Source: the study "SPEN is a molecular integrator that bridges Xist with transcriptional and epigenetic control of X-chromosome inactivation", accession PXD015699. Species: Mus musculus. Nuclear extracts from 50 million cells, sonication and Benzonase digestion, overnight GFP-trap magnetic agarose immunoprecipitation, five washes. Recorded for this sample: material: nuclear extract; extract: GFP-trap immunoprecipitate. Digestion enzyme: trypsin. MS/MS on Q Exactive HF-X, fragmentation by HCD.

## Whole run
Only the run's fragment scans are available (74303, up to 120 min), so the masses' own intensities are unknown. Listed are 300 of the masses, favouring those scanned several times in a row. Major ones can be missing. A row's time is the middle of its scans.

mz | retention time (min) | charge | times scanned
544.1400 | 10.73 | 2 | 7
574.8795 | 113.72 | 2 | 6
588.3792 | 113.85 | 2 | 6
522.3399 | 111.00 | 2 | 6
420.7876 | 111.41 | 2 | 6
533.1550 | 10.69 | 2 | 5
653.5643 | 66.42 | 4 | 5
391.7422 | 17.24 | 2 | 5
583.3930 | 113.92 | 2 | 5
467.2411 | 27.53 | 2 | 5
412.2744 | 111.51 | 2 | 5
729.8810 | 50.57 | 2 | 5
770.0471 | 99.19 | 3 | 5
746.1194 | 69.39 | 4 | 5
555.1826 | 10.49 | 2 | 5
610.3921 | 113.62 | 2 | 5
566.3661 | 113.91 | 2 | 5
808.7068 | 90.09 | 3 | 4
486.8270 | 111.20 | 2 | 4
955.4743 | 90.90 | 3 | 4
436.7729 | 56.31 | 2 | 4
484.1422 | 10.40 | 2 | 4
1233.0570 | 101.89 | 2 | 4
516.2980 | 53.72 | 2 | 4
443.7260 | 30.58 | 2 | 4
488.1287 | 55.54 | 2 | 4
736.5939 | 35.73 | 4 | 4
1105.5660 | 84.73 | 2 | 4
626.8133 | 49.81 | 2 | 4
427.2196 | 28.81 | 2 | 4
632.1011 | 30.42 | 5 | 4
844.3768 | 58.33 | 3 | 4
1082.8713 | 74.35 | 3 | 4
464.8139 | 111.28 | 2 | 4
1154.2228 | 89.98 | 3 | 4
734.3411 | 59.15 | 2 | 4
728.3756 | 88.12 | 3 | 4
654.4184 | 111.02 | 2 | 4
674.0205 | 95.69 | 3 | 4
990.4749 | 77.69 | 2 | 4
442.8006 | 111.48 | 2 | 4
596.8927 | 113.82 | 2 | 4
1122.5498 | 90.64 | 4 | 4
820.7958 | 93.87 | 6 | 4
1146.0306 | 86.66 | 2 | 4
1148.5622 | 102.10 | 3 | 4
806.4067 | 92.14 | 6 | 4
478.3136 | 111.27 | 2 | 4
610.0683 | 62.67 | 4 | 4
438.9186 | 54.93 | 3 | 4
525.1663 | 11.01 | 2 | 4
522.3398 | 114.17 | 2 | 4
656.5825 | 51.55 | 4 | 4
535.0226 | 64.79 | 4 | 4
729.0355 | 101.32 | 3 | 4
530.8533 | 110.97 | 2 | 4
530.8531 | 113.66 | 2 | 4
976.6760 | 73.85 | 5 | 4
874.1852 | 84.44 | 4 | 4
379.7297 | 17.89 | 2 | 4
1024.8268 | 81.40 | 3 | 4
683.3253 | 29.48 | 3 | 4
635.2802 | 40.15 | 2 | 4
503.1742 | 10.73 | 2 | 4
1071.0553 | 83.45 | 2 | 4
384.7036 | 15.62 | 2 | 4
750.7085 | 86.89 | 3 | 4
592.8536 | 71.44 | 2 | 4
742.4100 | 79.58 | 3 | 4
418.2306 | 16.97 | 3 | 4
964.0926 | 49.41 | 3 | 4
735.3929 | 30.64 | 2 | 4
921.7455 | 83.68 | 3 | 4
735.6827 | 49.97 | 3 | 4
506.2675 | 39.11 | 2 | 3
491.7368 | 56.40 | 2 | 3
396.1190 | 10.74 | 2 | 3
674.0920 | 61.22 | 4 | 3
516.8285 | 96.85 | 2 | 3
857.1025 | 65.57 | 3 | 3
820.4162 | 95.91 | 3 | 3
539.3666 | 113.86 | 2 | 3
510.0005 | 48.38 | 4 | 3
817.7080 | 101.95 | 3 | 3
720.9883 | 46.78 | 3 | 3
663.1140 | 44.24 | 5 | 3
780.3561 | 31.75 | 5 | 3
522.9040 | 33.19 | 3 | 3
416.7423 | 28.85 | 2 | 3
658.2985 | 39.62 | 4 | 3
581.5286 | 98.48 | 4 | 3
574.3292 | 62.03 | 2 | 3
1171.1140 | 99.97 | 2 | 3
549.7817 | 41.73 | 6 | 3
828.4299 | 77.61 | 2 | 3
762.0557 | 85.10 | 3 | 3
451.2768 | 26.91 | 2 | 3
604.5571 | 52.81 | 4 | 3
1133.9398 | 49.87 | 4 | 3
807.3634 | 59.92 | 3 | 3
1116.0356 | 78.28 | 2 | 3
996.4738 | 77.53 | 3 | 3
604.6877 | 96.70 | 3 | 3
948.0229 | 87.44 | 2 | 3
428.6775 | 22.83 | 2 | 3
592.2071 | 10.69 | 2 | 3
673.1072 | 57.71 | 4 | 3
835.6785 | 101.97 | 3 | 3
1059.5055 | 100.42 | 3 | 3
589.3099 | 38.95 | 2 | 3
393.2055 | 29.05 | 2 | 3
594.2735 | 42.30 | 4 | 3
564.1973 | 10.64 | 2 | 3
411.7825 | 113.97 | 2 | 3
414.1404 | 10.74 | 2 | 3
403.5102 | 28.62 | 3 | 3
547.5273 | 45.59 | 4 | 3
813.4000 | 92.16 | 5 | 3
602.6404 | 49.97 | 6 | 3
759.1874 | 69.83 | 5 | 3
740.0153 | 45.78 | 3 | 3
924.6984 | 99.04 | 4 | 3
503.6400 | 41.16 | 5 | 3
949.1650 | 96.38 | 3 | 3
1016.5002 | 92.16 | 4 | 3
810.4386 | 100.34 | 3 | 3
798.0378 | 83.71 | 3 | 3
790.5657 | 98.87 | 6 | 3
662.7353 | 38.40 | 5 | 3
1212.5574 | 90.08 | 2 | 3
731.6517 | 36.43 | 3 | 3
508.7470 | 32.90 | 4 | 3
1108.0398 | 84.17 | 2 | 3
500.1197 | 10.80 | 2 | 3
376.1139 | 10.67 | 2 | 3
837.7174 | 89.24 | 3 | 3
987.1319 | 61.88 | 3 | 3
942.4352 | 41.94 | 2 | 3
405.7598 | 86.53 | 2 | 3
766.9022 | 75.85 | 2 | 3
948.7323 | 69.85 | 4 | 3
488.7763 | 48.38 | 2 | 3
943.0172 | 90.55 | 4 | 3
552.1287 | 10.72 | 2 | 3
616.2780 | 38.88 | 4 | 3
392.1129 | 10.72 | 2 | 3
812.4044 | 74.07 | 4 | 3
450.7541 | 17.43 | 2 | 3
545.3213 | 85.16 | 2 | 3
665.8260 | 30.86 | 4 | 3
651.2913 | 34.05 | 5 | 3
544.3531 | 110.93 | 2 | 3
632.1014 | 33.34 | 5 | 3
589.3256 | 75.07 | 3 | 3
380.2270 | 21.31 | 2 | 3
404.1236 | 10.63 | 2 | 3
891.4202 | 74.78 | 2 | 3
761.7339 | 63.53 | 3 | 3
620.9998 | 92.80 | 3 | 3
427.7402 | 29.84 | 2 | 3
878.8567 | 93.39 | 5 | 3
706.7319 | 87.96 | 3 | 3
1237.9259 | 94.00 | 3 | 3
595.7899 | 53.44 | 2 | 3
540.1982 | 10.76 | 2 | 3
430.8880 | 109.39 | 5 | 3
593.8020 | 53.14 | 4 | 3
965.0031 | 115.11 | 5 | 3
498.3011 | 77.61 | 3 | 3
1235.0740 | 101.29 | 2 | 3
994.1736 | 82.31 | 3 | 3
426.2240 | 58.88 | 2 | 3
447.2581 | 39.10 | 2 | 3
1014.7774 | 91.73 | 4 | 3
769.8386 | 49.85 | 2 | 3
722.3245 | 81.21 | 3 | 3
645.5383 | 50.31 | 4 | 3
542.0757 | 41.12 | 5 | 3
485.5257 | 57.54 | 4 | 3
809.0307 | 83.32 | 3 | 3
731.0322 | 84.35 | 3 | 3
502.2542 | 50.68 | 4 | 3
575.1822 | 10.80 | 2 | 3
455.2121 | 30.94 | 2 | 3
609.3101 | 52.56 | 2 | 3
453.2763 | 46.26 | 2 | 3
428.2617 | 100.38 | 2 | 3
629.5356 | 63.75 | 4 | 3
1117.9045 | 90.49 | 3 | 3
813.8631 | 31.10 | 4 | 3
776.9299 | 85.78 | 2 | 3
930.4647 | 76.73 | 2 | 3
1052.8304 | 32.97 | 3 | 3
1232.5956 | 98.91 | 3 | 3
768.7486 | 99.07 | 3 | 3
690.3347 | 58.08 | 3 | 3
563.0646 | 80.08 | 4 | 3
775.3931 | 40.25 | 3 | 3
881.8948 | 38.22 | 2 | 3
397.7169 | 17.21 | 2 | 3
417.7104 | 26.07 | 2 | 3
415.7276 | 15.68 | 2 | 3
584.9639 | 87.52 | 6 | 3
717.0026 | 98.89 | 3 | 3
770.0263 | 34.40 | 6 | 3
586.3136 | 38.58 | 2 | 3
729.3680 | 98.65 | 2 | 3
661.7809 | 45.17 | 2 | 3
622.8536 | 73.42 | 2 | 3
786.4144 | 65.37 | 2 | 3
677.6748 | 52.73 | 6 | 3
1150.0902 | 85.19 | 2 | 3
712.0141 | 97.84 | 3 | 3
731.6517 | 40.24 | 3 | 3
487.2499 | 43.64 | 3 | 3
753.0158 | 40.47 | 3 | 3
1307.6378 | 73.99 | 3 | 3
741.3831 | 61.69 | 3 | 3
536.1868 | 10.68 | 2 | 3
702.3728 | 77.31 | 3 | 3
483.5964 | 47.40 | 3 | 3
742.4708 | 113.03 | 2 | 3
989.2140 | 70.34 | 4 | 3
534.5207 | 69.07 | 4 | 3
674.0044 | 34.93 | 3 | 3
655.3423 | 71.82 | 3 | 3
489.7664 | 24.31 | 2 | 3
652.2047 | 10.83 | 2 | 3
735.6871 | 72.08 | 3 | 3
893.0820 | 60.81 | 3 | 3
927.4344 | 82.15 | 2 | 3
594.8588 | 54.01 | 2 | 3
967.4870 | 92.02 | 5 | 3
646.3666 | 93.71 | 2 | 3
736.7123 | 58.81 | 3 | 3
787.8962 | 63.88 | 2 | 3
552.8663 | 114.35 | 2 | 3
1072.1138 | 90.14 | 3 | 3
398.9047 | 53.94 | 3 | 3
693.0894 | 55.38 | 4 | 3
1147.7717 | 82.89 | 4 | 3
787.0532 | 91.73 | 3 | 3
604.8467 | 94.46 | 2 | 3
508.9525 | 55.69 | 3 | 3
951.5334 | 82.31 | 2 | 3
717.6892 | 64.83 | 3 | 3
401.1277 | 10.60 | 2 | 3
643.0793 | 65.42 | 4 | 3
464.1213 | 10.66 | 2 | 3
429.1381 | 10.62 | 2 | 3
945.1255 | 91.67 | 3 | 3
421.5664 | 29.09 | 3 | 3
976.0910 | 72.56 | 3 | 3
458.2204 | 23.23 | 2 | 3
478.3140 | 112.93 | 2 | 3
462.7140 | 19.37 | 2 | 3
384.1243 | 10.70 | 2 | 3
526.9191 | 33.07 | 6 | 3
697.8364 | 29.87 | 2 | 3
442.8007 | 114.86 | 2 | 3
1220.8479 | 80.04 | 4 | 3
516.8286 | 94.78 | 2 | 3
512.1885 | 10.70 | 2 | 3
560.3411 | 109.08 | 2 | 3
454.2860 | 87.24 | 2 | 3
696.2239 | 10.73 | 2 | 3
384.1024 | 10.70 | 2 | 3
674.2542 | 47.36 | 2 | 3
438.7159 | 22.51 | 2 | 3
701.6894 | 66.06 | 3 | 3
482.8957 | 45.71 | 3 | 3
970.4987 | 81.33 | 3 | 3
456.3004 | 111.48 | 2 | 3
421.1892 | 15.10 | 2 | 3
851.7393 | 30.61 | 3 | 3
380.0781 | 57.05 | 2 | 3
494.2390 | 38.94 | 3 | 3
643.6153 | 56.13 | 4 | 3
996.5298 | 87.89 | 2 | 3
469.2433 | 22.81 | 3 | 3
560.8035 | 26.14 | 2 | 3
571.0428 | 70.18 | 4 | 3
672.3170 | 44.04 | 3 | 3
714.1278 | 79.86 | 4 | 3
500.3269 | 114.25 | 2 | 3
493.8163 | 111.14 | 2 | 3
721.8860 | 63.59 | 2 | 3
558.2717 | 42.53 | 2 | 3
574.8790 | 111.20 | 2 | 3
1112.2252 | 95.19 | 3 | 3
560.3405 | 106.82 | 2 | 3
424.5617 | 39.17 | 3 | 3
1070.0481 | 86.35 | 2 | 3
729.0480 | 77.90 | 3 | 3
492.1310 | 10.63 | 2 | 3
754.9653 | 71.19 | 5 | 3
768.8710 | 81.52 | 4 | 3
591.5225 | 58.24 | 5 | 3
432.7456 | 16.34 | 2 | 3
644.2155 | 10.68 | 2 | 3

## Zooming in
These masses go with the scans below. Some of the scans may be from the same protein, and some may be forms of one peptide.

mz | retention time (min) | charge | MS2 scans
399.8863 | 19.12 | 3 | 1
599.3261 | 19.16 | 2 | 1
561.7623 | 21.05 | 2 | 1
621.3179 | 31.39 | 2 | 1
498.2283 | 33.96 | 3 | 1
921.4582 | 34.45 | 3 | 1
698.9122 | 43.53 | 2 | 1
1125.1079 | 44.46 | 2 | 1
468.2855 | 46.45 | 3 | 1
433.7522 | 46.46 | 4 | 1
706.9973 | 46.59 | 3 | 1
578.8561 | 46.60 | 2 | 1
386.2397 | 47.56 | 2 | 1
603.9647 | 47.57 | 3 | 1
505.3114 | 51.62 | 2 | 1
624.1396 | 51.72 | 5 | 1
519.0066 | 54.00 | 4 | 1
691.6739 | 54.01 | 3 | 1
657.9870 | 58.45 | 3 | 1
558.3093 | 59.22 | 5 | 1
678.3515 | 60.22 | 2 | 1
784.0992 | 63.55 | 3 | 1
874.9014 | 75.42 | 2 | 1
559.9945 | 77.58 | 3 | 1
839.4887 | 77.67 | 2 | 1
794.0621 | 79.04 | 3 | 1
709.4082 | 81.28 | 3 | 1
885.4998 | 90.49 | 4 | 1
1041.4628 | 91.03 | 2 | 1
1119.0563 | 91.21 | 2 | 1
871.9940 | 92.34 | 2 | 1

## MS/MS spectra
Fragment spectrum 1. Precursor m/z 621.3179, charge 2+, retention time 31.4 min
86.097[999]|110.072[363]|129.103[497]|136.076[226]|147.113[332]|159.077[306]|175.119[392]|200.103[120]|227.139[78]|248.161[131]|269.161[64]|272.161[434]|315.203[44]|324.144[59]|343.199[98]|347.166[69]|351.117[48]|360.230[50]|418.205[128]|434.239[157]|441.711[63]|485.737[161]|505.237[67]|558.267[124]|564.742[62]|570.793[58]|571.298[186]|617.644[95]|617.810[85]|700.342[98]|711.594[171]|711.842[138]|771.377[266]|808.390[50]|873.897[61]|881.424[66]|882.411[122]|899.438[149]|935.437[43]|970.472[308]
Assignments: y1 +K 147.11 | y2 +T 248.16 | y3 +W 434.24 | y4 +H 571.30 | y5 +E 700.34 | y6 +A 771.38 | y7 +Q 899.44 | y8 +A 970.47 | y8(2+) 485.74 | y10(2+) +GL 570.79 | b2 +TG 159.08 | b3 +L 272.16 | b4 +A 343.20 | b8 808.39 | y1-H2O 129.10 | y7-H2O 881.42 | y7-NH3 882.41 | y7-NH3(2+) 441.71 | a4 315.20 | int AQ 200.10 | int HW 324.14 | L/I immonium 86.10 | H immonium 110.07
Putative peptide: TGLAQAEHWTK
Match confidence: almost certain, 99%
From: Pleckstrin homology domain-containing family A member 7 (Plekha7, Q3UIL6)

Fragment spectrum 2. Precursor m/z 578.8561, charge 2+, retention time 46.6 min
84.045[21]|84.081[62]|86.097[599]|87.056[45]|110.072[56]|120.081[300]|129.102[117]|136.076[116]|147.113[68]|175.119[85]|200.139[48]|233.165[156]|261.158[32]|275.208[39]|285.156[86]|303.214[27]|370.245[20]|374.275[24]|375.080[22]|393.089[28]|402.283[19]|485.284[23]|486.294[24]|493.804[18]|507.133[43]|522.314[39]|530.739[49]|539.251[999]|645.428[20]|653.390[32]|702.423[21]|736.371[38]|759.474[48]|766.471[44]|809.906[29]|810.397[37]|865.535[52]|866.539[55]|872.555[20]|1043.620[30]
Assignments: y1 +K 147.11 | y2 +K 275.21 | y3 +V 374.28 | y6 +TAV 645.43 | y7 +N 759.47 | y8 +L 872.56 | y9(2+) +N 493.80 | y10 +G 1043.62 | y10(2+) 522.31 | b3 +IGN 285.16 | y1-H2O 129.10 | K-NH3 immonium 84.08 | L/I immonium 86.10 | N immonium 87.06
Putative peptide: IGNLNTAVVKK
Match confidence: almost certain, 99%
From: RNA-binding protein Raly (Raly, Q64012)

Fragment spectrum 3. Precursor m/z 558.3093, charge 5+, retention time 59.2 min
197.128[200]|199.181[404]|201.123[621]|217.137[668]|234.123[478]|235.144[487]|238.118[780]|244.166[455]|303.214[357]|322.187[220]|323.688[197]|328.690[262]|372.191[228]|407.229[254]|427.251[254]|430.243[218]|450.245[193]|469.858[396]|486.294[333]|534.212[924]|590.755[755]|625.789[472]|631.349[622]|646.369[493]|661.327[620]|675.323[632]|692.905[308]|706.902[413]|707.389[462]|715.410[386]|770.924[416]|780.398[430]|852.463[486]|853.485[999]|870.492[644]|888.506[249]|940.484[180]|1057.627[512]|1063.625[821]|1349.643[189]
Assignments: y2 +PK 244.17 | y7 853.49 | y7(2+) 427.25 | y9 +PL 1063.63 | y12(2+) +HAI 692.91
Putative peptide: VNKDNLTDLYVQHAIPLPQRDLPK
Match confidence: about even, 60%
Other contenders: another sequence or form [about even, 40%]
From: Ashwin (Q922M7), if the peptide is right

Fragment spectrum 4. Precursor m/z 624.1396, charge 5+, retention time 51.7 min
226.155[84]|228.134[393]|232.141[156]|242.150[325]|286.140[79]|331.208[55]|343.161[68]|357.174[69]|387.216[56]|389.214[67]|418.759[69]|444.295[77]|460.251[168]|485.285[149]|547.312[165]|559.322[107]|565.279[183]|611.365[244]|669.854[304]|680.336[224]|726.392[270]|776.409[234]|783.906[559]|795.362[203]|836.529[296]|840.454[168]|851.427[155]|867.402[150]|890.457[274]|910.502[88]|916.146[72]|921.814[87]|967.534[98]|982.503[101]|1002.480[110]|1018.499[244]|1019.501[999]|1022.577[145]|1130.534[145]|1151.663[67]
Assignments: y5 611.37 | y7(2+) +PK 418.76 | y9 +GE 1022.58 | y10(2+) +A 547.31 | y12(2+) +NM 669.85 | y13(2+) +I 726.39 | y14(2+) +D 783.91 | y15(2+) +L 840.45 | b3 +AAV 242.15 | b10 967.53 | b12 +LA 1151.66 | y2-H2O 226.16 | int DIN 343.16
Putative peptide: AAVLGENGRVLAGQTLDINMAGEPKPNRPK
Match confidence: highly likely, 90%
From: RNA-binding protein Raly (Raly, Q64012)
Another precursor seems to contribute: VQENCIDLVGR, charge 2, m/z 623.31; its peaks: b2 228.13 | y2 232.14 | y3 331.21 | y4 444.30 | y5 559.32 | y9 1018.50

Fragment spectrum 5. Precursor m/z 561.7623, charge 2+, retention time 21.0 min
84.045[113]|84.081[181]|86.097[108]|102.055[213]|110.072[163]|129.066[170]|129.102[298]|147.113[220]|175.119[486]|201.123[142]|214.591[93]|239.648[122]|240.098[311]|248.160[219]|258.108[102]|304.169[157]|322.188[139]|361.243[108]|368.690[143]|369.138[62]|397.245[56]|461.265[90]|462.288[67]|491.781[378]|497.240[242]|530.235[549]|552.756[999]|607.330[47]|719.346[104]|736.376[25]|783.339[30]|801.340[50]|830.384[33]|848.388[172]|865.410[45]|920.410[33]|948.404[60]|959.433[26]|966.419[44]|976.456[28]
Assignments: y1 +R 175.12 | y2 +F 322.19 | y4 +ER 607.33 | y4(2+) 304.17 | y5 +E 736.38 | y5(2+) 368.69 | y6 +E 865.41 | y7(2+) +Q 497.24 | b2 +EQ 258.11 | b6 801.34 | b7 +F 948.40 | y3-NH3 461.27 | y5-NH3 719.35 | y6-NH3 848.39 | y7-NH3 976.46 | b2-H2O 240.10 | b3-H2O 369.14 | a1 102.06 | a7 920.41 | precursor-H2O(2+) 552.76 | E-H2O immonium 84.05
Putative peptide: EQEEERFR
Match confidence: almost certain, 99%
From: Pleckstrin homology domain-containing family A member 7 (Plekha7, Q3UIL6)

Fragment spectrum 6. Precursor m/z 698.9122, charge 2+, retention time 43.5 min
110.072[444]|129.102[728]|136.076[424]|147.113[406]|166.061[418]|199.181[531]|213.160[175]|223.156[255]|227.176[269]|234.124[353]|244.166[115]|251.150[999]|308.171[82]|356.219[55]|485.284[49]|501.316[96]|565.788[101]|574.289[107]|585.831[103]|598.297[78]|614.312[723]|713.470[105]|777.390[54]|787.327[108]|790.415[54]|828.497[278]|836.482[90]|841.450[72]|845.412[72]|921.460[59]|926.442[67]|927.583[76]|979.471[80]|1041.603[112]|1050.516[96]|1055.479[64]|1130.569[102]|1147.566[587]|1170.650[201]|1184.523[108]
Assignments: y1 +K 147.11 | y2 +P 244.17 | y4 +TR 501.32 | y6 +VI 713.47 | y7 +D 828.50 | y9 +NV 1041.60 | y10 +E 1170.65 | y10(2+) 585.83 | b2 +II 227.18 | b3 +E 356.22 | y1-H2O 129.10 | a2 199.18
Putative peptide: IIENVDVITRPK
Match confidence: almost certain, 99%
From: Actin-related protein 8 (Actr8, Q8R2S9)

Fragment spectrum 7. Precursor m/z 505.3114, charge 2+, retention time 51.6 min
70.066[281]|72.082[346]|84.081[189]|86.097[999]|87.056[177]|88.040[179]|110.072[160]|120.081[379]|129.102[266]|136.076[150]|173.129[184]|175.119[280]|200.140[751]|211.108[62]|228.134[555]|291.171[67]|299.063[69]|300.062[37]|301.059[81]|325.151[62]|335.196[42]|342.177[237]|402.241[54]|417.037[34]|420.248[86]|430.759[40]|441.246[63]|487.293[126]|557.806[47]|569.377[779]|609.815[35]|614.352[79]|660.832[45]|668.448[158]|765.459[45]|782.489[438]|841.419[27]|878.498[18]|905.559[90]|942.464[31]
Assignments: y1 +R 175.12 | y5 569.38 | y6 +V 668.45 | y7 +N 782.49 | b2 +NL 228.13 | b3 +N 342.18 | b4 +V 441.25 | y7-NH3 765.46 | b2-NH3 211.11 | b3-NH3 325.15 | a1 87.06 | a2 200.14 | P immonium 70.07 | V immonium 72.08 | L/I immonium 86.10
Putative peptide: NLNVPVVVR
Match confidence: almost certain, 99%
From: Pleckstrin homology domain-containing family A member 7 (Plekha7, Q3UIL6)

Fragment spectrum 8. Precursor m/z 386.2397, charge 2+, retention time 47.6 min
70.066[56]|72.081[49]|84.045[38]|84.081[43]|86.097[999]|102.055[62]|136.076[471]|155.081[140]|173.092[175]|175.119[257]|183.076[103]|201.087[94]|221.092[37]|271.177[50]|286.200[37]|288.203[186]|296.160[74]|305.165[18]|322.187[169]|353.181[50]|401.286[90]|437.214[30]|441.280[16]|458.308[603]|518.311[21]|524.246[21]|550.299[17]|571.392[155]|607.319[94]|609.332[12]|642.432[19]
Assignments: y1 +R 175.12 | y2 +L 288.20 | y3 +L 401.29 | y4 +G 458.31 | y5 +L 571.39 | y5(2+) 286.20 | y6 +A 642.43 | b2 +EA 201.09 | y2-NH3 271.18 | y4-NH3 441.28 | b2-H2O 183.08 | b3-H2O 296.16 | b4-H2O 353.18 | a1 102.06 | a2 173.09 | E-H2O immonium 84.05 | L/I immonium 86.10
Putative peptide: EALGLLR
Match confidence: almost certain, 99%
From: Zinc finger protein 444 (Zfp444, Q3TDV8)

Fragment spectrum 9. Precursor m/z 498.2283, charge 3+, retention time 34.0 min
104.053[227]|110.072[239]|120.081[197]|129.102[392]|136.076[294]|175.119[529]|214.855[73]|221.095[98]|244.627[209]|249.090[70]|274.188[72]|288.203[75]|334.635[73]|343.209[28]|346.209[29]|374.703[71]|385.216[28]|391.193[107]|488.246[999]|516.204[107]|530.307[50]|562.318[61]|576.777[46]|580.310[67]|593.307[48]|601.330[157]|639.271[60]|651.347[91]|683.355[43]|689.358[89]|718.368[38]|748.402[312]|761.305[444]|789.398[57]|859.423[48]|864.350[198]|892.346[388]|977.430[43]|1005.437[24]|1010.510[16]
Assignments: y1 +R 175.12 | y3 +TD 391.19 | y4 +P 488.25 | y4(2+) 244.63 | y5 +L 601.33 | y7 +GM 789.40 | b4 516.20 | b7 +TSG 761.31 | b8 +M 892.35 | b9 +L 1005.44 | a8 864.35 | a9 977.43 | M immonium 104.05
Putative peptide: REDDTSGMLPTDR
Match confidence: almost certain, 99%
From: LIM domain only 7 (Lmo7, E9PYF4)

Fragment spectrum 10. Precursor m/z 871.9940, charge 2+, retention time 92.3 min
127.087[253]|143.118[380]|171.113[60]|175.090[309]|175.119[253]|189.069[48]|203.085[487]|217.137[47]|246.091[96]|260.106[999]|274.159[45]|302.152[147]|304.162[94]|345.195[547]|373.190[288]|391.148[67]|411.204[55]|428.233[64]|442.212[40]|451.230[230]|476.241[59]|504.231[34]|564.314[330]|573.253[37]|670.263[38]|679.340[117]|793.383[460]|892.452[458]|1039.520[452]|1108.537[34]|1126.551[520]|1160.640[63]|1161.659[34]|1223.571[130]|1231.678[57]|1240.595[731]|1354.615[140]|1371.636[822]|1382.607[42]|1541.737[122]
Assignments: y1 +R 175.12 | y10 1160.64 | y11 +A 1231.68
Putative peptide: LSTPIAGLDNINVFLR
Match confidence: about even, 60%
Other contenders: another sequence or form [about even, 40%]
From: LIM domain only 7 (Lmo7, E9PYF4), if the peptide is right

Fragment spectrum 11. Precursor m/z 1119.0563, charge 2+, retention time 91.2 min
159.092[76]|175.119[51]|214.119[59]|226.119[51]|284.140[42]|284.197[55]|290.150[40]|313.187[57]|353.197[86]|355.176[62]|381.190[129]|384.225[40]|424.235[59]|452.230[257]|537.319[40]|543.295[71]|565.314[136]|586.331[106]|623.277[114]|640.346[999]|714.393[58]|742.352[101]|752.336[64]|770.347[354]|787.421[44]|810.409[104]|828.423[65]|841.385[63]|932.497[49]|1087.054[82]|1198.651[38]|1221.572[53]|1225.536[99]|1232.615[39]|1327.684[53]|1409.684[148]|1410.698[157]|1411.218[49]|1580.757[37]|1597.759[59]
Assignments: y5 543.30 | y6 +P 640.35 | y7 +F 787.42 | y15 1409.68 | b3 +AAA 214.12 | b4 +V 313.19 | b5 +A 384.23 | b10 828.42 | b19 1597.76 | b10-H2O 810.41 | int APG 226.12 | int PW 284.14 | int PWA 355.18 | int PPW 381.19 | int PPWA 452.23 | int PPWAL 565.31 | W immonium 159.09 | y15 isotope 1410.70
Putative peptide: AAAVAQGTSAPGPEGGGAFPPWALG
Match confidence: highly likely, 90%
From: Zinc finger protein 444 (Zfp444, Q3TDV8)

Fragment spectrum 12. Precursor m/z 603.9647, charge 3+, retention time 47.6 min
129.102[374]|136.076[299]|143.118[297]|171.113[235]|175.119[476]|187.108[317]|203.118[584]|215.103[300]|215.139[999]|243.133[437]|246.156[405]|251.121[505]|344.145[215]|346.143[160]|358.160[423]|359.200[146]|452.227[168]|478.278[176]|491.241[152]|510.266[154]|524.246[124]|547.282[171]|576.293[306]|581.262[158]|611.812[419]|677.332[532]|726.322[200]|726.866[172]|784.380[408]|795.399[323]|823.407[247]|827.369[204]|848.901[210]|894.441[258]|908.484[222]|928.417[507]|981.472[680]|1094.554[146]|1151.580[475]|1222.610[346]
Assignments: y1 +R 175.12 | y3 +NY 452.23 | y4 +E 581.26 | y6 +NK 823.41 | y7 +A 894.44 | y8 +S 981.47 | y8(2+) 491.24 | y9 +L 1094.55 | y10 +G 1151.58 | y10(2+) 576.29 | y11 +A 1222.61 | y11(2+) 611.81 | y12(2+) +M 677.33 | y13(2+) +V 726.87 | y14(2+) +D 784.38 | y15(2+) +E 848.90 | b2 +IE 243.13 | b3 +D 358.16 | a2 215.14 | int GL-CO 143.12 | int GL 171.11 | int DV-CO 187.11 | int DV 215.10 | int EDV 344.15 | int DVM 346.14 | Y immonium 136.08
Putative peptide: IEDVMAGLSANKENYR
Match confidence: almost certain, 99%
From: Pleckstrin homology domain-containing family A member 7 (Plekha7, Q3UIL6)
Another precursor seems to contribute: FMTTAMYDAR, charge 2, m/z 603.77; its peaks: y2 246.16 | y4 524.25 | y6 726.32 | y7 827.37 | y8 928.42

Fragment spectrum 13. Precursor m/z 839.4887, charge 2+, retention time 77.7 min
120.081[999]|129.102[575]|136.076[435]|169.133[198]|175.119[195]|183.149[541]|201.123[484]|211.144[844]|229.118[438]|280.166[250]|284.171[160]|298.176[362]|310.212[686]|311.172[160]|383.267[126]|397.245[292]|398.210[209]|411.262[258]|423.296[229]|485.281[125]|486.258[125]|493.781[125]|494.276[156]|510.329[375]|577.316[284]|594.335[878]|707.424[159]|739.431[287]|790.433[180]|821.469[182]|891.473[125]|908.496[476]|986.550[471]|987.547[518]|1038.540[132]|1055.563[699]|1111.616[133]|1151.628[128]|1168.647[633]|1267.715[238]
Assignments: y2 +HK 284.17 | y3 +N 398.21 | y5 +PV 594.34 | y6 +L 707.42 | y7 +N 821.47 | y8 +S 908.50 | y9 +F 1055.56 | y10 +L 1168.65 | y11 +V 1267.72 | y13(2+) +PL 739.43 | b2 +IS 201.12 | b3 +P 298.18 | b4 +L 411.26 | b5 +V 510.33 | y1-H2O 129.10 | y8-NH3 891.47 | y9-NH3 1038.54 | y10-NH3 1151.63 | b3-H2O 280.17 | a4 383.27 | int PL-CO 183.15 | int PL 211.14 | int PLV 310.21 | int PVN 311.17 | int SPLV 397.25 | int PLVL 423.30 | F immonium 120.08
Putative peptide: ISPLVLFSNLPVNHK
Match confidence: almost certain, 99%
From: Ashwin (Q922M7)
Another precursor seems to contribute: VETGVLKPGMVVTFAPVNVTTEVK, charge 3, m/z 839.13; its peaks: b2 229.12 | b5 486.26 | y5 577.32 | y7 790.43 | y9 986.55 | b11 1111.62

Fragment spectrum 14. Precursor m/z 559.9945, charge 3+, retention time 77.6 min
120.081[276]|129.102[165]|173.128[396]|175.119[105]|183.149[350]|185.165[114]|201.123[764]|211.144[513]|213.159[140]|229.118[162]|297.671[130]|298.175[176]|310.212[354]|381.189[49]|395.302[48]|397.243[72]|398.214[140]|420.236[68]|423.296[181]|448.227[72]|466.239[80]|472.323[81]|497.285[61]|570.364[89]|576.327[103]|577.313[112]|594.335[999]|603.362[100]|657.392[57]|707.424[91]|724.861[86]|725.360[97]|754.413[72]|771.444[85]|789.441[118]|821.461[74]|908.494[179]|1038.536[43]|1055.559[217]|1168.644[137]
The same neutral mass as scan 13, in a different charge state and at about the same time. Recurring here: that scan's b3, y3, y5, y6, y7, y8, y9 and y10.
Assignments: y3 +NHK 398.21 | y4 +V 497.29 | y5 +P 594.34 | y5(2+) 297.67 | y6 +L 707.42 | y7 +N 821.46 | y8 +S 908.49 | y9 +F 1055.56 | y10 +L 1168.64 | b2 +IS 201.12 | b3 +P 298.18 | y1-H2O 129.10 | y3-NH3 381.19 | y5-NH3 577.31 | y9-NH3 1038.54 | a2 173.13 | int PL-CO 183.15 | int LV-CO 185.17 | int PL 211.14 | int LV 213.16 | int PLV 310.21 | int SPLV 397.24 | int PLVL 423.30 | int PVNH 448.23 | int PLVLF 570.36 | int PLVLFS 657.39 | F immonium 120.08
Putative peptide: ISPLVLFSNLPVNHK
Match confidence: almost certain, 99%
From: Ashwin (Q922M7)

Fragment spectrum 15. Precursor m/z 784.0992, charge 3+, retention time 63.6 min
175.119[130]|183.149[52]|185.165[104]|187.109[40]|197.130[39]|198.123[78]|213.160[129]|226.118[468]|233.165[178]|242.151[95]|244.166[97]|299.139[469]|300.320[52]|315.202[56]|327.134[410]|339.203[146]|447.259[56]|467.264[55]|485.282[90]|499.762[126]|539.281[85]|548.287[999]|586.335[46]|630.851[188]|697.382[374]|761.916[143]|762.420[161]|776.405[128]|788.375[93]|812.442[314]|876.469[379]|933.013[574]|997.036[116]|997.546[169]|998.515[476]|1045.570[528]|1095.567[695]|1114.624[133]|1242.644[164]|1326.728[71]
Assignments: y1 +R 175.12 | y10(2+) 630.85 | y12(2+) +YV 761.92 | y13(2+) +T 812.44 | y14(2+) +Q 876.47 | y15(2+) +L 933.01 | y16(2+) +Q 997.04 | y17(2+) +P 1045.57 | y17(3+) 697.38 | a2 233.17 | int PQL 339.20 | int PQLQ 467.26 | y12(2+) isotope 762.42 | y16(2+) isotope 997.55
Putative peptide: LFPQLQTYVPYRPHPPQLR
Match confidence: highly likely, 90%
From: Pleckstrin homology domain-containing family A member 7 (Plekha7, Q3UIL6)
Another precursor seems to contribute: YYFPPIANEETPK, charge 2, m/z 784.89; its peaks: y2 244.17 | b2 327.13 | y7 788.38 | y9 998.52 | y10 1095.57 | y11 1242.64

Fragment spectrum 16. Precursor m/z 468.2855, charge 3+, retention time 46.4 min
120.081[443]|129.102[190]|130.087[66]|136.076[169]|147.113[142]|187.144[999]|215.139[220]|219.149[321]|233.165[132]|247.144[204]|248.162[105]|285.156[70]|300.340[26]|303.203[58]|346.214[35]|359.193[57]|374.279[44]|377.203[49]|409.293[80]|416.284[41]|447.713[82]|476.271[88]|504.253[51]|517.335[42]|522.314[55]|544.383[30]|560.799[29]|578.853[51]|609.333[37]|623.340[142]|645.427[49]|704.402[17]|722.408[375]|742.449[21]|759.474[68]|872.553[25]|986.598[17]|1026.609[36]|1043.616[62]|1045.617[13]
Compared with scan 2, this peptide measures about 246.14 Da heavier. Shared peaks include scan 2's y1, y3, y6, y7, y8, y10 and y10(2+).
Assignments: y1 +K 147.11 | y3 +VK 374.28 | y5 +AV 544.38 | y6 +T 645.43 | y7 +N 759.47 | y8 +L 872.55 | y9 +N 986.60 | y10 +G 1043.62 | y10(2+) 522.31 | y11(2+) +I 578.85 | b2 +VF 247.14 | y1-H2O 129.10 | y1-NH3 130.09 | y7-NH3 742.45 | y10-NH3 1026.61 | a2 219.15 | int IGN 285.16 | F immonium 120.08
Putative peptide: VFIGNLNTAVVKK
Match confidence: almost certain, 99%
From: RNA-binding protein Raly (Raly, Q64012)
Another precursor seems to contribute: TIVFVETK, charge 2, m/z 468.77; its peaks: b2 215.14 | y2 248.16 | y3 377.20 | y4 476.27 | y5 623.34 | y6 722.41

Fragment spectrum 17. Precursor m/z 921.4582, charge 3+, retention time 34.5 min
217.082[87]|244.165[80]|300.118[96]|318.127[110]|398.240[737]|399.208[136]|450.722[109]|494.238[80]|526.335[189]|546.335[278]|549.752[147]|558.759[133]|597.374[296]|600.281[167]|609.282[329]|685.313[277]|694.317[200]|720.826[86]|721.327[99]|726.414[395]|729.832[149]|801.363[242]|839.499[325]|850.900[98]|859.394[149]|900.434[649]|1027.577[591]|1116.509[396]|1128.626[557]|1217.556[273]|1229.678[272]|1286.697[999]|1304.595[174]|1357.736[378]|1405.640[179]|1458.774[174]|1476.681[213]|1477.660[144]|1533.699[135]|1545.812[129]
Assignments: y2 +PK 244.17 | y4 +PG 398.24 | y5 +K 526.34 | y6 +A 597.37 | y7 +E 726.41 | y8 +L 839.50 | y10 +ST 1027.58 | y11 +T 1128.63 | y12 +T 1229.68 | y13 +G 1286.70 | y14 +A 1357.74 | y15 +T 1458.77 | y16 +S 1545.81 | b3 +NQR 399.21 | b7 801.36 | b8 +V 900.43 | b8(2+) 450.72 | b9(2+) +S 494.24 | b10 +E 1116.51 | b10(2+) 558.76 | b11 +T 1217.56 | b11(2+) 609.28 | b12 +S 1304.60 | b13 +T 1405.64 | b14 +A 1476.68 | b15 +G 1533.70 | b10-H2O(2+) 549.75 | b11-H2O(2+) 600.28 | b13-H2O(2+) 694.32 | b14-H2O(2+) 729.83 | b17-H2O(2+) 859.39 | int SE 217.08 | int SET-H2O 300.12 | int SET 318.13
Putative peptide: NQRPSSMVSETSTAGTTSTLEAKPGPK
Match confidence: almost certain, 99%
From: Pleckstrin homology domain-containing family A member 7 (Plekha7, Q3UIL6)

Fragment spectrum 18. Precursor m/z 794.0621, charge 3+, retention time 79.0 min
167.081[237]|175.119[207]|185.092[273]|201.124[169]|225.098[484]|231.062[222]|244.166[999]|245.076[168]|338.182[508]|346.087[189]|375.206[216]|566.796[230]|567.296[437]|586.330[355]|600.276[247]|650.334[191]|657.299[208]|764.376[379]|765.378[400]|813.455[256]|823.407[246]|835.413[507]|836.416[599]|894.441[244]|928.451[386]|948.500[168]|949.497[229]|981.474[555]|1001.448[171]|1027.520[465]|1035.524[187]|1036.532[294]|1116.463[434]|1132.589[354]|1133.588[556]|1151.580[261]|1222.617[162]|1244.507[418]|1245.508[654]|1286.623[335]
Relative to scan 12, this peptide measures about 570.29 Da heavier. The peaks in common include that scan's y1, y6, y7, y8, y10 and y11. Shifted by that mass: scan 12's b3 to 928.45 (b7 here).
Assignments: y1 +R 175.12 | y2 +Y 338.18 | y6 823.41 | y7 +A 894.44 | y8 +S 981.47 | y10 +GL 1151.58 | y11 +A 1222.62 | b7 928.45 | b8 +V 1027.52 | b11 +MAG 1286.62 | b15(2+) 836.42 | a2 201.12
Putative peptide: DLWRIEDVMAGLSANKENYR
Match confidence: almost certain, 99%
From: Pleckstrin homology domain-containing family A member 7 (Plekha7, Q3UIL6)

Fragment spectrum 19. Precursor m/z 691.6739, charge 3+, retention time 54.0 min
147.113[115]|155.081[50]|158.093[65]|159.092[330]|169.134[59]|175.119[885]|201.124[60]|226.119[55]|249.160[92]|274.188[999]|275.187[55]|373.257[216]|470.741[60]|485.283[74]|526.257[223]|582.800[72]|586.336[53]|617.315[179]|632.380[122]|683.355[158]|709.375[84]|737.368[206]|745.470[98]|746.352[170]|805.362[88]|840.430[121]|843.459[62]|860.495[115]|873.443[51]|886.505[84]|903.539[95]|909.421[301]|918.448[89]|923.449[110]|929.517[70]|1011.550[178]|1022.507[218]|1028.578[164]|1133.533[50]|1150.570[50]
Assignments: y1 +R 175.12 | y4 +WQQ 617.32 | y5 +E 746.35 | y6 +Y 909.42 | y7 +L 1022.51 | y8 +Q 1150.57 | b7 737.37 | b8 +W 923.45 | b9(2+) +Q 526.26 | b10(2+) +L 582.80 | y1-NH3 158.09 | y8-NH3 1133.53 | a7 709.38 | int TV 201.12 | W immonium 159.09
Putative peptide: AHRDGTVWQLYEWQQR
Match confidence: highly likely, 90%
From: Pleckstrin homology domain-containing family A member 7 (Plekha7, Q3UIL6)

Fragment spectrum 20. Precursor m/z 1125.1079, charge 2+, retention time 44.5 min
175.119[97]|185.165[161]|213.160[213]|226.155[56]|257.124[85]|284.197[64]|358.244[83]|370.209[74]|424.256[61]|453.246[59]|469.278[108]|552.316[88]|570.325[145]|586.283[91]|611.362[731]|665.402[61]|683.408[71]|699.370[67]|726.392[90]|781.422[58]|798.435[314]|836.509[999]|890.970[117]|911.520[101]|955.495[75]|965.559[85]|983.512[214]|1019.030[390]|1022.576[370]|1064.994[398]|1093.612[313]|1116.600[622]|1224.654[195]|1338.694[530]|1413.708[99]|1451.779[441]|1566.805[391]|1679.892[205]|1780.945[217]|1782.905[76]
Relative to scan 4, the neutral mass is about 867.46 Da lighter. Shared peaks include that scan's y5, y9 and y13(2+). Shifted by that mass: scan 4's b12 to 284.20 (b3 here).
Assignments: y5 611.36 | y7 +PK 836.51 | y8 +E 965.56 | y9 +G 1022.58 | y10 +A 1093.61 | y11 +M 1224.65 | y12 +N 1338.69 | y13 +I 1451.78 | y13(2+) 726.39 | y14 +D 1566.81 | y15 +L 1679.89 | y16 +T 1780.95 | y16(2+) 890.97 | y18(2+) +GQ 983.51 | y19(2+) +A 1019.03 | b2 +VL 213.16 | b3 +A 284.20 | b5 +GQ 469.28 | b6 +T 570.33 | b7 +L 683.41 | b8 +D 798.44 | b9 +I 911.52 | b14 1413.71 | y2-H2O 226.16 | b6-H2O 552.32 | b7-H2O 665.40 | a2 185.17 | precursor-NH3(2+) 1116.60 | int AGQ 257.12 | int LAGQ 370.21
Putative peptide: VLAGQTLDINMAGEPKPNRPK
Match confidence: almost certain, 99%
From: RNA-binding protein Raly (Raly, Q64012)

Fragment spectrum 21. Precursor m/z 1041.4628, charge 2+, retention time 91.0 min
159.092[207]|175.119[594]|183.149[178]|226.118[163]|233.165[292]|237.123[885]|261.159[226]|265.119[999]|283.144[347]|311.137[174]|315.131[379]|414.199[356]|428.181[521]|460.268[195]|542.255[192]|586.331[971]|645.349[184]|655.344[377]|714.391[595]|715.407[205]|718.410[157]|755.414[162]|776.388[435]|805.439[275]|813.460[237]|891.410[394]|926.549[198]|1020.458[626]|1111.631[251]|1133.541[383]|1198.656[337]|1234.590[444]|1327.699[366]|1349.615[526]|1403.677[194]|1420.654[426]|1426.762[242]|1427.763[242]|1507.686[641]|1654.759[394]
Assignments: y1 +R 175.12 | y3 +WV 460.27 | y5 +NA 645.35 | y6 +M 776.39 | y7 +D 891.41 | y8 +E 1020.46 | y9 +L 1133.54 | y10 +T 1234.59 | y11 +D 1349.62 | y12 +A 1420.65 | y13 +S 1507.69 | y14 +F 1654.76 | b2 +TY 265.12 | b3 +Y 428.18 | a2 237.12 | int YF-CO 283.14 | int YF 311.14 | W immonium 159.09
Putative peptide: TYYFSADTLEDMNAWVR
Match confidence: almost certain, 99%
From: Pleckstrin homology domain-containing family A member 7 (Plekha7, Q3UIL6)

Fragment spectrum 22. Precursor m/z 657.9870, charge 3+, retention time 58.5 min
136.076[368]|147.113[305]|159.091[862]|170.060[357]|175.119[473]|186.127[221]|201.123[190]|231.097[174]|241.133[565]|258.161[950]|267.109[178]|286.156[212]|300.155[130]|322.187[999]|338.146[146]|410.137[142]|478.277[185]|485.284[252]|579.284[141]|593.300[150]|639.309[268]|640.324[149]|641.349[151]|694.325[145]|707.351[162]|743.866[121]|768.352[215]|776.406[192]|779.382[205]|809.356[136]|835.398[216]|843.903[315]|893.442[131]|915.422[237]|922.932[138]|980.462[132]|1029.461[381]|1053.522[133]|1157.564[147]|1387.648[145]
Assignments: y1 +R 175.12 | y2 +F 322.19 | y5 +TTD 639.31 | y6 +E 768.35 | y7 +F 915.42 | y8 +N 1029.46 | y9 +K 1157.56 | y9(2+) 579.28 | y11 +TE 1387.65 | y11(2+) 694.33 | y12(2+) +V 743.87 | y13(2+) +A 779.38 | y14(2+) +E 843.90 | y15(2+) +V 893.44 | b2 +WV 286.16 | y14-NH3(2+) 835.40 | a2 258.16 | int VT 201.12 | int TE 231.10 | int VEA 300.16 | W immonium 159.09
Putative peptide: WVEAVTEKNFETTDFR
Match confidence: almost certain, 99%
From: LIM domain only 7 (Lmo7, E9PYF4)

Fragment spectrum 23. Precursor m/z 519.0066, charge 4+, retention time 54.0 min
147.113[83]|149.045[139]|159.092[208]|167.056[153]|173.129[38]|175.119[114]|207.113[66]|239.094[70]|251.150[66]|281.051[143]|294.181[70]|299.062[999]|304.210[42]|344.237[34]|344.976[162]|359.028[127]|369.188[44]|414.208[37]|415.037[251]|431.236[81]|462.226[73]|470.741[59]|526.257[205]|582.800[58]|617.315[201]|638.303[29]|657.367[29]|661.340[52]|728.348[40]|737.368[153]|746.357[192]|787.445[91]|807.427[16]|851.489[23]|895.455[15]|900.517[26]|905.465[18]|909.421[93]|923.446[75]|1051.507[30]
The same neutral mass as scan 19, in a different charge state and at about the same time. Recurring here: scan 19's b7, b8, b9(2+), b10(2+), y1, y4, y5 and y6.
Assignments: y1 +R 175.12 | y3 +QQ 431.24 | y4 +W 617.32 | y5 +E 746.36 | y6 +Y 909.42 | b6 638.30 | b7 +V 737.37 | b7(2+) 369.19 | b8 +W 923.45 | b8(2+) 462.23 | b9 +Q 1051.51 | b9(2+) 526.26 | b10(2+) +L 582.80 | y3-NH3 414.21 | y5-H2O 728.35 | a8 895.46 | W immonium 159.09
Putative peptide: AHRDGTVWQLYEWQQR
Match confidence: almost certain, 99%
From: Pleckstrin homology domain-containing family A member 7 (Plekha7, Q3UIL6)

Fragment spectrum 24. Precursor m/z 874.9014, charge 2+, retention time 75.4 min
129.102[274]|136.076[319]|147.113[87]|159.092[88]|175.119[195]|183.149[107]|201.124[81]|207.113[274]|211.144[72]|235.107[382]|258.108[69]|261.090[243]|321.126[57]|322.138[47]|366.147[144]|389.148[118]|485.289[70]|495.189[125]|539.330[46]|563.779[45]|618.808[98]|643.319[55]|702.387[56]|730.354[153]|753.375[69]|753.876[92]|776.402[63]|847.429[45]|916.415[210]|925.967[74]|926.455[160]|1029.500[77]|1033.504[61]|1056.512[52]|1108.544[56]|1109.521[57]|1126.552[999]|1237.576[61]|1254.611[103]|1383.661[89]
Assignments: y1 +R 175.12 | y5 643.32 | y6 +S 730.35 | y8 +GE 916.42 | y9 +L 1029.50 | y10 +P 1126.55 | y10(2+) 563.78 | y11 +Q 1254.61 | y12 +E 1383.66 | b2 +SF 235.11 | b3 +M 366.15 | b4 +E 495.19 | y10-H2O 1108.54 | y10-NH3 1109.52 | y11-NH3 1237.58 | y11-H2O(2+) 618.81 | a2 207.11 | int PL-CO 183.15 | int PL 211.14 | int EQ 258.11 | int ME 261.09 | int SFS 322.14 | int MEQ 389.15
Putative peptide: SFMEQPLGESFSSFR
Match confidence: almost certain, 99%
From: S-phase kinase-associated protein 2 (Skp2, Q9Z0Z3)

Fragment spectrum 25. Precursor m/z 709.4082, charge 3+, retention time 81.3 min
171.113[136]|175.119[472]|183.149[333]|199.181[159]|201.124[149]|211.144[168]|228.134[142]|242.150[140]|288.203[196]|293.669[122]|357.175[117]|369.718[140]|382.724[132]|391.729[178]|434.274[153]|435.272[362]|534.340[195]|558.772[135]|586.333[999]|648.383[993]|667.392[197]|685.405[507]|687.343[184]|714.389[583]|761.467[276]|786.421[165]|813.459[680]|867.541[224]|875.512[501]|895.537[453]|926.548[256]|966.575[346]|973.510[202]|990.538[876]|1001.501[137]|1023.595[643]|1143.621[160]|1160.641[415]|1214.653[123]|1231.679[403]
Assignments: y1 +R 175.12 | y2 +L 288.20 | y3 +F 435.27 | y4 +V 534.34 | y5 +N 648.38 | y6 +I 761.47 | y7 +N 875.51 | y8 +D 990.54 | y10 +GL 1160.64 | y11 +A 1231.68 | b2 +IN 228.13 | b6 685.41 | b7(2+) +P 391.73 | b8 +I 895.54 | b9 +A 966.58 | b10 +G 1023.60 | y8-NH3 973.51 | y10-NH3 1143.62 | y11-NH3 1214.65 | b6-H2O 667.39 | b7-H2O(2+) 382.72 | a8 867.54 | int GL 171.11 | int PI-CO 183.15 | int LS 201.12 | int PI 211.14 | int IAG 242.15 | int AGLD 357.18
Putative peptide: INRLSTPIAGLDNINVFLR
Match confidence: almost certain, 99%
From: LIM domain only 7 (Lmo7, E9PYF4)

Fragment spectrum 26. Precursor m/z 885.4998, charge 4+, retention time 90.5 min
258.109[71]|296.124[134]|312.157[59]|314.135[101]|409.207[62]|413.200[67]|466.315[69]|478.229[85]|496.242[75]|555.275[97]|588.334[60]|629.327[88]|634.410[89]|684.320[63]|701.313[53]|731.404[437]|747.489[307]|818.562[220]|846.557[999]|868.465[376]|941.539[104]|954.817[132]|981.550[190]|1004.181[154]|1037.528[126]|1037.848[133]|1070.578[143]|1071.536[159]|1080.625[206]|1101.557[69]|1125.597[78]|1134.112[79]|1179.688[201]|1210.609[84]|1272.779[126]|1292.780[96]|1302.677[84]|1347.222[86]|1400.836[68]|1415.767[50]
Assignments: y7 731.40 | y8 +H 868.47 | y9 +I 981.55 | y10 +V 1080.63 | y11 +V 1179.69 | y12 +I 1292.78 | y17(2+) 941.54 | y20(2+) +QEQ 1134.11 | y24(2+) 1347.22 | b4 466.32 | b6 +PA 634.41 | b7 +L 747.49 | b8 +V 846.56 | b12 1272.78 | b13 +Q 1400.84 | y20-NH3(2+) 1125.60 | a8 818.56 | int QE 258.11 | int PES-H2O 296.12 | int PES 314.14 | int PESLQ 555.28 | int PESLQE 684.32
Putative peptide: RPIVPALVPESLQEQIQSNFIVVIHPGSTTLR
Match confidence: highly likely, 90%
From: Actin-related protein 8 (Actr8, Q8R2S9)

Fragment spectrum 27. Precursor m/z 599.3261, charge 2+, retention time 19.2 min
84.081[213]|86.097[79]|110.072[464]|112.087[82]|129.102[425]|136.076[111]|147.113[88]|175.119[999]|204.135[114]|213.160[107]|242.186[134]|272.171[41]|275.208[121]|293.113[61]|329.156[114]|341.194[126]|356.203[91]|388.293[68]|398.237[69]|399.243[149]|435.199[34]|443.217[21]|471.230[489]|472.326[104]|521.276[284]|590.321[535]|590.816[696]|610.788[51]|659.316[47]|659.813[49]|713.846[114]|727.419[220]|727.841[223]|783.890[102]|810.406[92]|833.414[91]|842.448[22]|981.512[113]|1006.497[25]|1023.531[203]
Assignments: y1 +R 175.12 | y6 727.42 | y7 +D 842.45 | b3 +AQR 356.20 | b4 +D 471.23 | b7 +PLE 810.41 | b9 +GR 1023.53 | y8-NH3 981.51 | b9-NH3 1006.50 | precursor-H2O(2+) 590.32 | precursor-NH3(2+) 590.82 | L/I immonium 86.10 | R-NH3 immonium 112.09
Putative peptide: AQRDPLEGRR
Match confidence: almost certain, 99%
From: Pleckstrin homology domain-containing family A member 7 (Plekha7, Q3UIL6)

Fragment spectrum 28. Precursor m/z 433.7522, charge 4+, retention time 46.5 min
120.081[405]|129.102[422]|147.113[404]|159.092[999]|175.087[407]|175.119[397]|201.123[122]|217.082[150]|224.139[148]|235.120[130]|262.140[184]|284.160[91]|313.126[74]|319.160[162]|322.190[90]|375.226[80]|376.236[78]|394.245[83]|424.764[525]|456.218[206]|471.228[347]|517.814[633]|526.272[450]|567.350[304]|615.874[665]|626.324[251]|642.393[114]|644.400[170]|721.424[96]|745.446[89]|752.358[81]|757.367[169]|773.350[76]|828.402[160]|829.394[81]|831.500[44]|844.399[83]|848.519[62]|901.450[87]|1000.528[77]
Assignments: y1 +R 175.12 | y6(2+) 376.24 | y7 +P 848.52 | y7(2+) 424.76 | y9(2+) +SV 517.81 | y10(2+) +V 567.35 | y11(2+) +P 615.87 | y7-NH3 831.50 | int PVS 284.16
Putative peptide: ATDTLPVSVPHVIARR
Match confidence: highly likely, 90%
From: Actin-related protein 8 (Actr8, Q8R2S9)
Another precursor seems to contribute: DGWPAM(ox)GIHGDK, charge 3, m/z 433.86; its peaks: y1 147.11 | y2 262.14 | y3 319.16 | y4 456.22 | y6 626.32 | y8 844.40

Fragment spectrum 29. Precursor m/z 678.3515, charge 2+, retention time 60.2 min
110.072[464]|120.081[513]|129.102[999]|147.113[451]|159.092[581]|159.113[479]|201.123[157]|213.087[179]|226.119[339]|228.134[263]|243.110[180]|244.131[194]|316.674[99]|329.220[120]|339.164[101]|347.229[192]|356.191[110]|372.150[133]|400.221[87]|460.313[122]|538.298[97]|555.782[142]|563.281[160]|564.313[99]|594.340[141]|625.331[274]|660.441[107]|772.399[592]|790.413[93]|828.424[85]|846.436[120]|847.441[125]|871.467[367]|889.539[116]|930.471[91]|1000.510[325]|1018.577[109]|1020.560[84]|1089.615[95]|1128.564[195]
Assignments: y4 538.30 | y5 +S 625.33 | y6 +F 772.40 | y7 +V 871.47 | y8 +E 1000.51 | y9 +Q 1128.56 | b2 +IN 228.13 | b3 +Q 356.19 | y9-H2O(2+) 555.78 | b3-NH3 339.16 | int NQE 372.15 | F immonium 120.08
Putative peptide: INQEVFSSLYR
Match confidence: almost certain, 99%
From: Kinetochore-associated protein NSL1 homolog (Nsl1, Q8K305)
Another precursor seems to contribute: YKDGVPVSVAETQTVISIK, charge 3, m/z 678.71; its peaks: y1 147.11 | y3 347.23 | y4 460.31 | b5 563.28 | b8 846.44 | y8 889.54 | y9 1018.58 | y10 1089.62

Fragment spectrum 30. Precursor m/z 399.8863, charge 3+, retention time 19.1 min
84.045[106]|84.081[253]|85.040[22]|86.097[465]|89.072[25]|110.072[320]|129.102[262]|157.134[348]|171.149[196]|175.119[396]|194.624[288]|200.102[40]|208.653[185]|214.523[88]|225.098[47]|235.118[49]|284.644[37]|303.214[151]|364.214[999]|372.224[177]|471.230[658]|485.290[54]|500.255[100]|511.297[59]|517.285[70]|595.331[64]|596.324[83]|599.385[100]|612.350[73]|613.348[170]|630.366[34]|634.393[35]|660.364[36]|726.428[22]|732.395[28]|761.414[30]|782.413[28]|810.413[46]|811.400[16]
Same neutral mass as scan 27, at another charge and at about the same time. Recurring here: scan 27's b4, b7 and y1.
Assignments: y1 +R 175.12 | y3(2+) +GR 194.62 | y4 +E 517.29 | y5 +L 630.37 | y6(2+) +P 364.21 | b2 +AQ 200.10 | b4 +RD 471.23 | b5(2+) +P 284.64 | b7 +LE 810.41 | y4-NH3 500.26 | a7 782.41 | E-H2O immonium 84.05 | L/I immonium 86.10
Putative peptide: AQRDPLEGRR
Match confidence: almost certain, 99%
From: Pleckstrin homology domain-containing family A member 7 (Plekha7, Q3UIL6)

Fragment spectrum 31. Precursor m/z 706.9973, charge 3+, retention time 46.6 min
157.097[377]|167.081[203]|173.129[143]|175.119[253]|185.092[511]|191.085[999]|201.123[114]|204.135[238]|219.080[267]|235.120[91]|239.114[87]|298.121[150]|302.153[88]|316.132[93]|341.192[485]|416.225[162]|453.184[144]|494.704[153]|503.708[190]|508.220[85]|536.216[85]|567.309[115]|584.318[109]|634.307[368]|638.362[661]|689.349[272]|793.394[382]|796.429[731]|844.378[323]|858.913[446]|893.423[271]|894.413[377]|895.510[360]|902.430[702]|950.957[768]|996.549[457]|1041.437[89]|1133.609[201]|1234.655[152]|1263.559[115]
Assignments: y2 +GK 204.14 | y3 +H 341.19 | y6 +PSL 638.36 | y8 +SA 796.43 | y10 +TV 996.55 | y11 +H 1133.61 | y11(2+) 567.31 | y12 +T 1234.66 | y15(2+) +GYM 793.39 | y16(2+) +M 858.91 | y17(2+) +S 902.43 | y18(2+) +P 950.96 | y18(3+) 634.31 | b2 +SM 219.08 | b3 +P 316.13 | y17-H2O(2+) 893.42 | b3-H2O 298.12 | a2 191.09 | int PS-CO 157.10 | int PS-H2O 167.08 | int TV-CO 173.13 | int PS 185.09 | int TV 201.12 | int TH 239.11 | int GYMT 453.18 | int PSMGY 536.22
Putative peptide: SMPSMGYMTHTVSAPSLHGK
Match confidence: almost certain, 99%
From: Pleckstrin homology domain-containing family A member 7 (Plekha7, Q3UIL6)

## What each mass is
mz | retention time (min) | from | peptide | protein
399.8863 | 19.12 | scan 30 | AQRDPLEGRR | Plekha7
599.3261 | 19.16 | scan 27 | AQRDPLEGRR | Plekha7
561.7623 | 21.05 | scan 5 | EQEEERFR | Plekha7
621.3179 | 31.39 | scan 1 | TGLAQAEHWTK | Plekha7
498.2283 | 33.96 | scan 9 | REDDTSGMLPTDR | Lmo7
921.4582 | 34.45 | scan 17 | NQRPSSMVSETSTAGTTSTLEAKPGPK | Plekha7
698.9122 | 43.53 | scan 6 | IIENVDVITRPK | Actr8
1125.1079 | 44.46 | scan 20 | VLAGQTLDINMAGEPKPNRPK | Raly
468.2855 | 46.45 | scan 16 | VFIGNLNTAVVKK | Raly
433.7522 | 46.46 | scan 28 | ATDTLPVSVPHVIARR | Actr8
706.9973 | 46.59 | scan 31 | SMPSMGYMTHTVSAPSLHGK | Plekha7
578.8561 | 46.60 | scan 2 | IGNLNTAVVKK | Raly
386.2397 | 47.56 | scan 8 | EALGLLR | Zfp444
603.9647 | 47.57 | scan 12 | IEDVMAGLSANKENYR | Plekha7
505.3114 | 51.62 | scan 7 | NLNVPVVVR | Plekha7
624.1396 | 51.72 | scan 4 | AAVLGENGRVLAGQTLDINMAGEPKPNRPK | Raly
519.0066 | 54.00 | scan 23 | AHRDGTVWQLYEWQQR | Plekha7
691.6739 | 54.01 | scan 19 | AHRDGTVWQLYEWQQR | Plekha7
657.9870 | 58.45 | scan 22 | WVEAVTEKNFETTDFR | Lmo7
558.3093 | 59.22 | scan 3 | VNKDNLTDLYVQHAIPLPQRDLPK (uncertain) | Ashwin (Q922M7), if the peptide is right
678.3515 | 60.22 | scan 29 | INQEVFSSLYR | Nsl1
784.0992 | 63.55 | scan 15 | LFPQLQTYVPYRPHPPQLR | Plekha7
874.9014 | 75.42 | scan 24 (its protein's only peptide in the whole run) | SFMEQPLGESFSSFR | Skp2 (rests on one peptide)
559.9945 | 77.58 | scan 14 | ISPLVLFSNLPVNHK | Ashwin (Q922M7)
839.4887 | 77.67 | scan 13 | ISPLVLFSNLPVNHK | Ashwin (Q922M7)
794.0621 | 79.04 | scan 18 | DLWRIEDVMAGLSANKENYR | Plekha7
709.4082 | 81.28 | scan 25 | INRLSTPIAGLDNINVFLR | Lmo7
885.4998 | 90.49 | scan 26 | RPIVPALVPESLQEQIQSNFIVVIHPGSTTLR | Actr8
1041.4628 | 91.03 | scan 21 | TYYFSADTLEDMNAWVR | Plekha7
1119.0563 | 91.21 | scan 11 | AAAVAQGTSAPGPEGGGAFPPWALG | Zfp444
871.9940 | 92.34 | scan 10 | LSTPIAGLDNINVFLR (uncertain) | Lmo7, if the peptide is right

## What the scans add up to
- Scans 1, 5, 7, 12, 15, 17, 18, 19, 21, 23, 27, 30 and 31: 11 peptides of Pleckstrin homology domain-containing family A member 7 (Plekha7, Q3UIL6). These scans cover residues 112-138, 159-167, 258-274, 338-355, 427-437, 511-526, 628-647, 808-827 and 878-896 of its 1118 residues.
- Scans 2, 4, 16 and 20: 4 peptides of RNA-binding protein Raly (Raly, Q64012). These scans cover residues 23-35 and 70-99 of its 312 residues.
- Scans 6, 26 and 28: 3 peptides of Actin-related protein 8 (Actr8, Q8R2S9). These scans cover residues 28-59, 63-78 and 566-577 of its 624 residues.
- Scans 8 and 11: 2 peptides of Zinc finger protein 444 (Zfp444, Q3TDV8). These scans cover residues 41-47 and 307-331 of its 331 residues.
- Scans 9, 22 and 25: 3 peptides of LIM domain only 7 (Lmo7, E9PYF4). These scans cover residues 21-36, 60-78 and 1429-1441 of its 1699 residues. Scan 10 may belong here too.